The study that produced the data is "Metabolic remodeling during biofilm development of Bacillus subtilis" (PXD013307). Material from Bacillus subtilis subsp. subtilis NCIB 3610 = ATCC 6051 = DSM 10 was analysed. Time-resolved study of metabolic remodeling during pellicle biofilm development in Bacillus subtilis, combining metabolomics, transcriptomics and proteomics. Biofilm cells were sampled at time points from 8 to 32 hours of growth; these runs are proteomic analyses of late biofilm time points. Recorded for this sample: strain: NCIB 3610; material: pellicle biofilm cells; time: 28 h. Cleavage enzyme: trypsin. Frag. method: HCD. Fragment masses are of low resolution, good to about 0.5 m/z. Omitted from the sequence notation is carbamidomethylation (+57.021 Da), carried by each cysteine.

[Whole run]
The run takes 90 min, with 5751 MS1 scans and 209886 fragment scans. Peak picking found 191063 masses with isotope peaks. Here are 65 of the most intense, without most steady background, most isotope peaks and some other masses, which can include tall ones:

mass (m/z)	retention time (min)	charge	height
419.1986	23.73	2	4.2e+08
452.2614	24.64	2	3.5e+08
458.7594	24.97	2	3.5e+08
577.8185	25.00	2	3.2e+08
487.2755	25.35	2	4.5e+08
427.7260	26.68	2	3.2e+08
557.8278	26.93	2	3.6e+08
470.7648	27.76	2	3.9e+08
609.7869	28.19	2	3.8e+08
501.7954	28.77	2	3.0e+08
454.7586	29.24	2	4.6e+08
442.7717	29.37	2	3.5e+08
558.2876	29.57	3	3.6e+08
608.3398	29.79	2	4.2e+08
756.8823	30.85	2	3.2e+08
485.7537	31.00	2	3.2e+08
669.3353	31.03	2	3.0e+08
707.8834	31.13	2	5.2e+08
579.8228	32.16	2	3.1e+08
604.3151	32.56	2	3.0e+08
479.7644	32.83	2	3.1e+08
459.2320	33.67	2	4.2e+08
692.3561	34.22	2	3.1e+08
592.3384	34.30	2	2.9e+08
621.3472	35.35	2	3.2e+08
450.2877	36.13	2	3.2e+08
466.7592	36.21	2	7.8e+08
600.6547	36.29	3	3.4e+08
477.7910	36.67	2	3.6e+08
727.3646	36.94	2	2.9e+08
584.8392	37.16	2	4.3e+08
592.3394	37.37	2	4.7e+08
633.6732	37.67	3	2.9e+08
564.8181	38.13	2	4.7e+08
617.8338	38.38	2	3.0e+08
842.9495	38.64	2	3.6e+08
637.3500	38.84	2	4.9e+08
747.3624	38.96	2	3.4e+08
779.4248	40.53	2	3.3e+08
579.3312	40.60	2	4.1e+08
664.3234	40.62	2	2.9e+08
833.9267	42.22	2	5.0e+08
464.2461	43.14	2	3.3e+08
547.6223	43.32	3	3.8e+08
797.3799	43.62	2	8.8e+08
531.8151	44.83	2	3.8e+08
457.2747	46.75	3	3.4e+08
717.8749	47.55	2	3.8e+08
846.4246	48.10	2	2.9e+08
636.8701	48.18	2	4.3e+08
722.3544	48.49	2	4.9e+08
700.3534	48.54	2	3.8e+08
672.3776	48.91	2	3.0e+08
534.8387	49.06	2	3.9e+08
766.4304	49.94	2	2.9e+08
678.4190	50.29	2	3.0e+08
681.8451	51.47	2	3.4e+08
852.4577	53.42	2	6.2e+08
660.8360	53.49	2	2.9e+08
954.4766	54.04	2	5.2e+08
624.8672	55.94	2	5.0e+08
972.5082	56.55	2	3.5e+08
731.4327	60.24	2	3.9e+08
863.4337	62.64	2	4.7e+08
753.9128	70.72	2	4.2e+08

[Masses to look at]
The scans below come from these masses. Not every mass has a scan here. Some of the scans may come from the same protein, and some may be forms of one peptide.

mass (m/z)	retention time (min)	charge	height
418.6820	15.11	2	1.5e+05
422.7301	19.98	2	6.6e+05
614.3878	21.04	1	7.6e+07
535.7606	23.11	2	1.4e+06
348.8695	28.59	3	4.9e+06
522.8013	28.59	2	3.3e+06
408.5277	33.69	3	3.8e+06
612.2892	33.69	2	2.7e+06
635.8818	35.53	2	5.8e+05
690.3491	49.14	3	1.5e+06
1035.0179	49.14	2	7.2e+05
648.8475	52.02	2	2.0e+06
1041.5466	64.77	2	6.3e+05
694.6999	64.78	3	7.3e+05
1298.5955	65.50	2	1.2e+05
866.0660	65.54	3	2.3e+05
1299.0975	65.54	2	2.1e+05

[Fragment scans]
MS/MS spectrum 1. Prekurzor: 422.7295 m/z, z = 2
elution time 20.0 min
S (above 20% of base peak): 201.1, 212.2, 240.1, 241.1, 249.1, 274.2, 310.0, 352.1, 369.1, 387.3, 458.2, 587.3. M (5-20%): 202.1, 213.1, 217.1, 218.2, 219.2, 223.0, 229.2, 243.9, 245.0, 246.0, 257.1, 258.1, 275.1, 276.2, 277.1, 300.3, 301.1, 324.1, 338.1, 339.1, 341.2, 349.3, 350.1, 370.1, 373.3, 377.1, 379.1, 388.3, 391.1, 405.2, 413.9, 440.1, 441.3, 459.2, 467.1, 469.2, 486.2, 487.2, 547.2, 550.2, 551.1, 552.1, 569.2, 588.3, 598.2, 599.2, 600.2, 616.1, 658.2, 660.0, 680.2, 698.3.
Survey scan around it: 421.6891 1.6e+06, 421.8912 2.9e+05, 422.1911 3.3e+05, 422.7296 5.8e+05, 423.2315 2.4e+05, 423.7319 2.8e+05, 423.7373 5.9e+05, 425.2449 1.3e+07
Proposed peptide: EQEAIVR
Posterior probability: 95%
Lower-ranked matches: none in contention
Source protein: Uncharacterized ATPase YjoB (yjoB, O34703)
Matched peaks: [(240.1, "b2-H2O+"), (257.1, "y2-NH3+"), (258.1, "b2+"), (274.2, "y2+"), (369.1, "b3-H2O+"), (387.3, "y3+"), (388.3, "y3+ isotope"), (413.9, "prec-H2O++"), (458.2, "y4+ or b4+"), (587.3, "y5+"), (588.3, "y5+ isotope")]

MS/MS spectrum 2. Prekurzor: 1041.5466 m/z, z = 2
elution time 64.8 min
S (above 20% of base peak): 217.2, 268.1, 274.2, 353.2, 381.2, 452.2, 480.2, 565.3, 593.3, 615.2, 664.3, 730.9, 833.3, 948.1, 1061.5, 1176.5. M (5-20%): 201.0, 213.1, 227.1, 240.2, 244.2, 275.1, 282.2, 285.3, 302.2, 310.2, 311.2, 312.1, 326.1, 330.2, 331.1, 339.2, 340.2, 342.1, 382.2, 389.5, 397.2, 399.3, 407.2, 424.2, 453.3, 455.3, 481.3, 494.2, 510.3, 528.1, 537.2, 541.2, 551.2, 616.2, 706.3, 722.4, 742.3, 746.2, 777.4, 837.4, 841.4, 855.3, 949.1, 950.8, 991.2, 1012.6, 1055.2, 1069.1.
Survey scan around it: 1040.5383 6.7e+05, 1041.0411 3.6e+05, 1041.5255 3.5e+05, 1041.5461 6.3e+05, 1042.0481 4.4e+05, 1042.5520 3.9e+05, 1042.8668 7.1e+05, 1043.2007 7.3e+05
Proposed peptide: LAPAVLVIEDIDSMPEDVR
Posterior probability: 99%
Lower-ranked matches: none in contention
Source protein: Uncharacterized ATPase YjoB (yjoB, O34703)
Matched peaks: [(274.2, "y2+"), (282.2, "b3+"), (353.2, "b4+"), (424.2, "a5+"), (452.2, "b5+"), (453.3, "b5+ isotope"), (537.2, "a6+"), (565.3, "b6+"), (615.2, "y5+"), (616.2, "y5+ isotope"), (664.3, "b7+"), (746.2, "y6+"), (777.4, "b8+"), (833.3, "y7+"), (1061.5, "y9+"), (1176.5, "y10+")]

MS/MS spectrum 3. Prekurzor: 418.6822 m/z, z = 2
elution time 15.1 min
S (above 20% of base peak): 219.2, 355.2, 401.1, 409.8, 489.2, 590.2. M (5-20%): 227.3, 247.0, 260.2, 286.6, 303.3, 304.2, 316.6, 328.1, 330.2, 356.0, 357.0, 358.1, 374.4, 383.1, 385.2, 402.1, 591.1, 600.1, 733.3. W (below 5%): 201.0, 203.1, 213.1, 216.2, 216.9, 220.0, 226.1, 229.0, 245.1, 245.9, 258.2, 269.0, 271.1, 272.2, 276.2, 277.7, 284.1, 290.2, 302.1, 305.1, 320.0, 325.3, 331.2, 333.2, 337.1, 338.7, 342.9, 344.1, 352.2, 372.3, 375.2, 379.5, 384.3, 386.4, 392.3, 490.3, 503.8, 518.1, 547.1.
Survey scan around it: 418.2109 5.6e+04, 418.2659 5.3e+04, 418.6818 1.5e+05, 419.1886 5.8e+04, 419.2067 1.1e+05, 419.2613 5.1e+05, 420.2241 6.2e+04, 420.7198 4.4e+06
Proposed peptide: DMTGEQR
Posterior probability: 80%
Lower-ranked matches: none in contention
Source protein: Uncharacterized ATPase YjoB (yjoB, O34703), if the peptide is right
Matched peaks: [(219.2, "a2+"), (229.0, "b2-H2O+"), (247.0, "b2+"), (303.3, "y2+"), (320.0, "a3+"), (330.2, "b3-H2O+"), (409.8, "prec-H2O++"), (489.2, "y4+"), (490.3, "y4+ isotope"), (590.2, "y5+"), (591.1, "y5+ isotope")]

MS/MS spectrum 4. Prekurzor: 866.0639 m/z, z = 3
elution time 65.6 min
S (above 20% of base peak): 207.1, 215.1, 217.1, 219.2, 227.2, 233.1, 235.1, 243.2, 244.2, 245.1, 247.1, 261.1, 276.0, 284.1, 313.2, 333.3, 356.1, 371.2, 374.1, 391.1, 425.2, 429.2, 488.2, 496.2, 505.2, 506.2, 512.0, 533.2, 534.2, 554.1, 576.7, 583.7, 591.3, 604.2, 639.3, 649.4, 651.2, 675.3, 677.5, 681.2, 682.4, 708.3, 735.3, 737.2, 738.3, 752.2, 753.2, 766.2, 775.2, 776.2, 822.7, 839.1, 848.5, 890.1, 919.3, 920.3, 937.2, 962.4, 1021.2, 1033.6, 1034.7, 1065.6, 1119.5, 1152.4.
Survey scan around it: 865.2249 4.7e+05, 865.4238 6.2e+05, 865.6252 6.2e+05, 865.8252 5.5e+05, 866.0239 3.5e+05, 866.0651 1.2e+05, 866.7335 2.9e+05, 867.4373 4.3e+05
Proposed peptide: IPYFQDGSIMSFDCLFAVNDEK
Posterior probability: 90%
Lower-ranked matches: none in contention
Source protein: Uncharacterized ATPase YjoB (yjoB, O34703)
Matched peaks: [(276.0, "y2+"), (356.1, "b3-H2O+"), (374.1, "b3+ or y3-NH3+"), (391.1, "y3+"), (488.2, "y4-NH3+"), (505.2, "y4+"), (604.2, "y5+"), (649.4, "b5+"), (675.3, "y6+")]

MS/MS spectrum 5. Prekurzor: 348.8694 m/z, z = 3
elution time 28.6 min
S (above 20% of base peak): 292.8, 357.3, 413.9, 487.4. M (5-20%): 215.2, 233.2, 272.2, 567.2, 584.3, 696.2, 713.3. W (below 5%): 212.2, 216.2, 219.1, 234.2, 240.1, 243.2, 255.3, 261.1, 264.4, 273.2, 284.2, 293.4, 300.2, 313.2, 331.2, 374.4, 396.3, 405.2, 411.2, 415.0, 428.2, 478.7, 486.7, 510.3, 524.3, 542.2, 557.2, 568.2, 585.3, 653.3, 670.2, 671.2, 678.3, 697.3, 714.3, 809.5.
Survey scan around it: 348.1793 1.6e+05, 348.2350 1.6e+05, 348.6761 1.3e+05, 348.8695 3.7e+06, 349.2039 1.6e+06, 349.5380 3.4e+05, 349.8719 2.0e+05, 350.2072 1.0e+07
Proposed peptide: AFLEGVRPR
Posterior probability: 99%
Lower-ranked matches: none in contention
Source protein: Uncharacterized ATPase YjoB (yjoB, O34703)
Matched peaks: [(219.1, "b2+"), (272.2, "y2+"), (292.8, "y5++"), (357.3, "y6++"), (411.2, "y3-NH3+"), (413.9, "y7++"), (428.2, "y3+"), (487.4, "y8++"), (567.2, "y5-NH3+"), (568.2, "y5-NH3+ isotope"), (584.3, "y5+"), (585.3, "y5+ isotope"), (713.3, "y6+"), (714.3, "y6+ isotope")]

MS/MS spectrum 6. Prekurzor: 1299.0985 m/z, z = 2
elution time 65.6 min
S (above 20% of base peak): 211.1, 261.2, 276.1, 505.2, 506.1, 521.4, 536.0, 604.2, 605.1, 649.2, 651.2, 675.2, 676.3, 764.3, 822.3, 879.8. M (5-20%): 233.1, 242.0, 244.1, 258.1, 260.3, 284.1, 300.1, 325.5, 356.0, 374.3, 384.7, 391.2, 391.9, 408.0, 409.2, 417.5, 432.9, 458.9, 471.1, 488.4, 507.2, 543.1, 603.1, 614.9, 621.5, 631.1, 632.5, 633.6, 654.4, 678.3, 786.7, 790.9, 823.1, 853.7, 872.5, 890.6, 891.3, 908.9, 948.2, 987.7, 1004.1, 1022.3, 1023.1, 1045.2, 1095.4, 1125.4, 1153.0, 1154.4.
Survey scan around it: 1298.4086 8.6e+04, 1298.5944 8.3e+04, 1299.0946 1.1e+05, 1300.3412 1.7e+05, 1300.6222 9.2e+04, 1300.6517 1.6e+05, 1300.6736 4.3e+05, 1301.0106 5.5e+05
Proposed peptide: IPYFQDGSIMSFDCLFAVNDEK isolated at M+1
Posterior probability: 99%
Lower-ranked matches: none in contention
Source protein: Uncharacterized ATPase YjoB (yjoB, O34703)
Matched peaks: [(211.1, "b2+"), (258.1, "y2-H2O+"), (276.1, "y2+"), (374.3, "b3+"), (391.2, "y3+"), (505.2, "y4+"), (506.1, "y4+ isotope"), (521.4, "b4+"), (604.2, "y5+"), (649.2, "b5+"), (675.2, "y6+"), (764.3, "b6+"), (822.3, "y7+"), (891.3, "b8-NH3+"), (1095.4, "y9+")]

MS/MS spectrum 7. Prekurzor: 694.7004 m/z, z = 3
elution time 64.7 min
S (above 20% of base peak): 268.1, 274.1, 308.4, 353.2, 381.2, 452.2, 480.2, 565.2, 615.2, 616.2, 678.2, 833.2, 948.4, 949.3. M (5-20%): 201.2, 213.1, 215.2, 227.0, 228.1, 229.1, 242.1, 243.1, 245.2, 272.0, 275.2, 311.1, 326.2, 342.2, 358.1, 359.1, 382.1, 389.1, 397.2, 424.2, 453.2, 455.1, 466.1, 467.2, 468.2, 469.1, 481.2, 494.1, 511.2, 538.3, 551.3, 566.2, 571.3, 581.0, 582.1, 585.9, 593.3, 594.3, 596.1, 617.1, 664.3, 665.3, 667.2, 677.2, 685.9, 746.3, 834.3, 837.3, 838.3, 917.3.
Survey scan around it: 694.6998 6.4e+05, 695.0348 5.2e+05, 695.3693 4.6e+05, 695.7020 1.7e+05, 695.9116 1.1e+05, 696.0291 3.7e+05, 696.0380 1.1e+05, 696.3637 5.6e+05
Same neutral mass as scan 2, in a different charge state and at about the same time. Recurring here: scan 2's b4+, b5+, b6+, b7+, y2+, y5+, y6+ and y7+.
Proposed peptide: LAPAVLVIEDIDSMPEDVR
Posterior probability: 99%
Lower-ranked matches: none in contention
Source protein: Uncharacterized ATPase YjoB (yjoB, O34703)
Matched peaks: [(274.1, "y2+"), (308.4, "y5++"), (353.2, "b4+"), (389.1, "y3+"), (452.2, "b5+"), (453.2, "b5+ isotope"), (511.2, "b10++"), (565.2, "b6+"), (566.2, "b6+ isotope"), (615.2, "y5+"), (616.2, "y5+ isotope"), (664.3, "b7+"), (665.3, "b7+ isotope"), (746.3, "y6+"), (833.2, "y7+"), (834.3, "y7+ isotope"), (948.4, "y8+")]

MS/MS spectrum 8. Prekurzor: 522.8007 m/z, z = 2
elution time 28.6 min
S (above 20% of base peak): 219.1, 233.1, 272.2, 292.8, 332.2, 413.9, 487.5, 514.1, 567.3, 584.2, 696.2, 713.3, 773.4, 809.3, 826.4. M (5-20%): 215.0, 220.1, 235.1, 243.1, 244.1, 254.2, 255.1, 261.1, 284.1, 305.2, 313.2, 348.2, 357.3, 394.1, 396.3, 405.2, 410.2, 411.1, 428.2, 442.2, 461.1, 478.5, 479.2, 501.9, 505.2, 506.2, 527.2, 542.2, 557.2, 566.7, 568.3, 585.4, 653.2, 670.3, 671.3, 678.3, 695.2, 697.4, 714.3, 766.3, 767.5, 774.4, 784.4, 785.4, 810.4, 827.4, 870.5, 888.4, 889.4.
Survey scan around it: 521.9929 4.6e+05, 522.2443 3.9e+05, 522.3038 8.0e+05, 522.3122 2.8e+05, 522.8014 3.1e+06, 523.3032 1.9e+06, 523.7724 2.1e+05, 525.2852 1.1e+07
Same neutral mass as scan 5, in a different charge state and at about the same time. Recurring here: scan 5's y2+, y3+, y5+, y5++, y6+, y6++, y7++ and y8++.
Proposed peptide: AFLEGVRPR
Posterior probability: 99%
Lower-ranked matches: none in contention
Source protein: Uncharacterized ATPase YjoB (yjoB, O34703)
Matched peaks: [(219.1, "b2+"), (254.2, "y2-H2O+"), (255.1, "y2-NH3+"), (272.2, "y2+"), (292.8, "y5++"), (332.2, "b3+"), (357.3, "y6++"), (410.2, "y3-H2O+"), (413.9, "y7++"), (428.2, "y3+"), (461.1, "b4+"), (487.5, "y8++"), (514.1, "prec-H2O++"), (527.2, "y4+"), (567.3, "y5-NH3+"), (568.3, "y5-NH3+ isotope"), (584.2, "y5+"), (585.4, "y5+ isotope"), (713.3, "y6+"), (714.3, "y6+ isotope"), (773.4, "b7+"), (774.4, "b7+ isotope"), (826.4, "y7+"), (827.4, "y7+ isotope"), (870.5, "b8+")]

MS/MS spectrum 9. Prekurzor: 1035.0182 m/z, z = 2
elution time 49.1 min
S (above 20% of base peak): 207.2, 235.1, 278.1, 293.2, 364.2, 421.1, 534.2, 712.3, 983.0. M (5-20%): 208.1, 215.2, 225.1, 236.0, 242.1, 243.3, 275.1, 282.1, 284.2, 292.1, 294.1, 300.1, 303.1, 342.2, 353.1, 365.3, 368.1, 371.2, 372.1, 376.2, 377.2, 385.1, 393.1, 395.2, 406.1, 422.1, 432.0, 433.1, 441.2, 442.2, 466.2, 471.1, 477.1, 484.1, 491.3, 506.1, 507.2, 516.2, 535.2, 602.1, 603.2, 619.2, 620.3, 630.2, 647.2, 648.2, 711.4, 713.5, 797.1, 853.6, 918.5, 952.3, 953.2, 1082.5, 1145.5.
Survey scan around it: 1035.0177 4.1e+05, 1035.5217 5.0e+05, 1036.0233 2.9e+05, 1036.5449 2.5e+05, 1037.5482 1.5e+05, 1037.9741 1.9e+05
Proposed peptide: AYEIGLPDEELRLEYMK
Posterior probability: 99%
Lower-ranked matches: none in contention
Source protein: Uncharacterized ATPase YjoB (yjoB, O34703)
Matched peaks: [(207.2, "a2+"), (235.1, "b2+"), (278.1, "y2+"), (364.2, "b3+"), (365.3, "b3+ isotope"), (441.2, "y3+"), (477.1, "b4+"), (506.1, "a5+"), (516.2, "b5-H2O+"), (534.2, "b5+"), (619.2, "a6+"), (712.3, "y11++"), (853.6, "y14++")]

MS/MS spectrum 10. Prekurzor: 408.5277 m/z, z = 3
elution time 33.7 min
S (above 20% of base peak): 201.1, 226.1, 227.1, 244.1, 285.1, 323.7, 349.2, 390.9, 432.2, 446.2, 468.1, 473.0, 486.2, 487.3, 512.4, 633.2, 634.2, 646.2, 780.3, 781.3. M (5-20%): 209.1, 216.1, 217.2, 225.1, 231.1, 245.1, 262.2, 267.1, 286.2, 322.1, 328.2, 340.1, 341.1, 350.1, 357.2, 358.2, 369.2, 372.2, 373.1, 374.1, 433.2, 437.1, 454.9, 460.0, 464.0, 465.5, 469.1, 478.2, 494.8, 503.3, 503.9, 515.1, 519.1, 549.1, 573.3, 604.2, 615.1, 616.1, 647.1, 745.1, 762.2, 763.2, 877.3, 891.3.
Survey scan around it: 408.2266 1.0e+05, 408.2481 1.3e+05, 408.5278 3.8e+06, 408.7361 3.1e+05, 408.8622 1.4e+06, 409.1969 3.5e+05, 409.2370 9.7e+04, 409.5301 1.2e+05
Proposed peptide: SIDQFFHSDK
Posterior probability: 99%
Lower-ranked matches: none in contention
Source protein: Uncharacterized ATPase YjoB (yjoB, O34703)
Matched peaks: [(201.1, "b2+"), (244.1, "y2-H2O+ or y4++"), (262.2, "y2+"), (349.2, "y3+"), (350.1, "y3+ isotope"), (390.9, "y6++"), (454.9, "y7++"), (486.2, "y4+"), (487.3, "y4+ isotope"), (512.4, "y8++"), (573.3, "b5-H2O+"), (633.2, "y5+"), (634.2, "y5+ isotope"), (780.3, "y6+"), (781.3, "y6+ isotope"), (891.3, "y7-NH3+")]

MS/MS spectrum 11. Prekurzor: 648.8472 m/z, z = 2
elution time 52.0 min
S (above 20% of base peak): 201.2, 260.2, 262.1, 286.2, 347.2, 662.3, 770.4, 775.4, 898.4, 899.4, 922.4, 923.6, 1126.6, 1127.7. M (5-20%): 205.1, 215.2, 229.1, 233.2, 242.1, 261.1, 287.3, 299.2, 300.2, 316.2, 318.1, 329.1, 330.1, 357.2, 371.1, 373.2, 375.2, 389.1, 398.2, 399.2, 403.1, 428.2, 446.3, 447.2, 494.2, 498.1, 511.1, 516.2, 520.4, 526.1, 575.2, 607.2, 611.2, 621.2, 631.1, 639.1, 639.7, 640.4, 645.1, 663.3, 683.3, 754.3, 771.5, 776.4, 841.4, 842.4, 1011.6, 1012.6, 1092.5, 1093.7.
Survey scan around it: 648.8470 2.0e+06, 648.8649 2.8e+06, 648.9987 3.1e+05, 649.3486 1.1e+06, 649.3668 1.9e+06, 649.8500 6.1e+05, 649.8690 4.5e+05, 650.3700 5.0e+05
Proposed peptide: GFGIFLSEGEIK
Posterior probability: 99%
Lower-ranked matches: none in contention
Source protein: Uncharacterized ATPase YjoB (yjoB, O34703)
Matched peaks: [(205.1, "b2+"), (242.1, "y2-H2O+"), (260.2, "y2+"), (262.1, "b3+"), (347.2, "a4+"), (357.2, "b4-H2O+"), (371.1, "y3-H2O+"), (375.2, "b4+"), (389.1, "y3+"), (428.2, "y4-H2O+"), (446.3, "y4+"), (494.2, "a5+"), (575.2, "y5+"), (639.7, "prec-H2O++"), (662.3, "y6+"), (663.3, "y6+ isotope"), (775.4, "y7+"), (776.4, "y7+ isotope"), (922.4, "y8+"), (923.6, "y8+ isotope"), (1092.5, "y10+"), (1093.7, "y10+ isotope")]

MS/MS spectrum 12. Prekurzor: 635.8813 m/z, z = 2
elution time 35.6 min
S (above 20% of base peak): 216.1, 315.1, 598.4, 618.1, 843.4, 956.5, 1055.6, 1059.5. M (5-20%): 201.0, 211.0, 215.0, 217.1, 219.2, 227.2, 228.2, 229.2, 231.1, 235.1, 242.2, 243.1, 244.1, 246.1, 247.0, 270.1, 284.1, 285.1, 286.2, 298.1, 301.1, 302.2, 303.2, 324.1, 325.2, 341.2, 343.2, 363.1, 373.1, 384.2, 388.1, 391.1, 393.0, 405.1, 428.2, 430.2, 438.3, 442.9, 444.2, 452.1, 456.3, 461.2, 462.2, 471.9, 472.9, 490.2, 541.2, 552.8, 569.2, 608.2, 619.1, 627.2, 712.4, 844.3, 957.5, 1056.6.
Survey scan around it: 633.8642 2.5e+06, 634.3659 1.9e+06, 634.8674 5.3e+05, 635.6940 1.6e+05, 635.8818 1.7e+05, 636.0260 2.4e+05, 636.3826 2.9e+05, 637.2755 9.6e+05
Proposed peptide: SQVIMNPLLKK
Posterior probability: 99%
Lower-ranked matches: none in contention
Source protein: Uncharacterized ATPase YjoB (yjoB, O34703)
Matched peaks: [(216.1, "b2+"), (298.1, "b3-NH3+"), (315.1, "b3+"), (388.1, "y3+"), (428.2, "b4+"), (541.2, "b5-H2O+"), (598.4, "y5+"), (712.4, "y6+"), (843.4, "y7+"), (844.3, "y7+ isotope"), (956.5, "y8+"), (957.5, "y8+ isotope"), (1055.6, "y9+"), (1056.6, "y9+ isotope")]

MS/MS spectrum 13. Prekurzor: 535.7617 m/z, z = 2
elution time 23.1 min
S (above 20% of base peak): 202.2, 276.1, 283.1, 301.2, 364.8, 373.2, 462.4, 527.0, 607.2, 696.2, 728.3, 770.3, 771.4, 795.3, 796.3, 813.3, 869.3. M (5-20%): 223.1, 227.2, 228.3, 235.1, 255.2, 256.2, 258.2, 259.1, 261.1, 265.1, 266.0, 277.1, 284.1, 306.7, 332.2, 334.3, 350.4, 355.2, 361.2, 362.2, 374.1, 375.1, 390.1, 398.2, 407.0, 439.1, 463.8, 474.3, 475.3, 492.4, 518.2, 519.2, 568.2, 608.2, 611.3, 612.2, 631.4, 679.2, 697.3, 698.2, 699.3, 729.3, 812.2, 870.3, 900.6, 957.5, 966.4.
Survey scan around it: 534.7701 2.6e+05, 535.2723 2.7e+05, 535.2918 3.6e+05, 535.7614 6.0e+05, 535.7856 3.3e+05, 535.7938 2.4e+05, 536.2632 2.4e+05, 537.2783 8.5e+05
Proposed peptide: NSVYAYPEK
Posterior probability: 99%
Lower-ranked matches: none in contention
Source protein: Uncharacterized ATPase YjoB (yjoB, O34703)
Matched peaks: [(202.2, "b2+"), (258.2, "y2-H2O+"), (276.1, "y2+"), (283.1, "b3-H2O+"), (301.2, "b3+"), (355.2, "y3-H2O+"), (373.2, "y3+"), (374.1, "y3+ isotope"), (518.2, "b5-NH3+ or y4-H2O+"), (527.0, "prec-H2O++"), (607.2, "y5+"), (608.2, "y5+ isotope"), (698.2, "b6+"), (770.3, "y6+"), (771.4, "y6+ isotope"), (795.3, "b7+"), (796.3, "b7+ isotope"), (869.3, "y7+"), (870.3, "y7+ isotope")]

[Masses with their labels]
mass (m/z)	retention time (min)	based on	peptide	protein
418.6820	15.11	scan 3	DMTGEQR (uncertain)	yjoB, if the peptide is right
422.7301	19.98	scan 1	EQEAIVR	yjoB
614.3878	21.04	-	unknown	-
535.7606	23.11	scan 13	NSVYAYPEK	yjoB
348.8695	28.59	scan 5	AFLEGVRPR	yjoB
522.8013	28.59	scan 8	AFLEGVRPR	yjoB
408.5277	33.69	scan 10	SIDQFFHSDK	yjoB
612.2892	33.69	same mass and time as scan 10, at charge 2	SIDQFFHSDK	yjoB
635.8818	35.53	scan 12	SQVIMNPLLKK	yjoB
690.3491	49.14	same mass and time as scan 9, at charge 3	AYEIGLPDEELRLEYMK	yjoB
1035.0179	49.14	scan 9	AYEIGLPDEELRLEYMK	yjoB
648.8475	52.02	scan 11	GFGIFLSEGEIK	yjoB
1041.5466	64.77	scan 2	LAPAVLVIEDIDSMPEDVR	yjoB
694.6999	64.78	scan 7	LAPAVLVIEDIDSMPEDVR	yjoB
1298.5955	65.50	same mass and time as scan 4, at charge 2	IPYFQDGSIMSFDCLFAVNDEK	yjoB
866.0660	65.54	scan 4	IPYFQDGSIMSFDCLFAVNDEK	yjoB
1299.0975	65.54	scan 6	IPYFQDGSIMSFDCLFAVNDEK isolated at M+1	yjoB

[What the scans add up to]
- Scans 1, 2, 4, 5, 6, 7, 8, 9, 10, 11, 12 and 13: 9 peptides of Uncharacterized ATPase YjoB (yjoB, O34703). These scans cover residues 105-113, 120-141, 144-152, 174-180, 185-195, 200-209, 272-290, 332-348 and 351-362 of its 423 residues. Scan 3 may belong here too.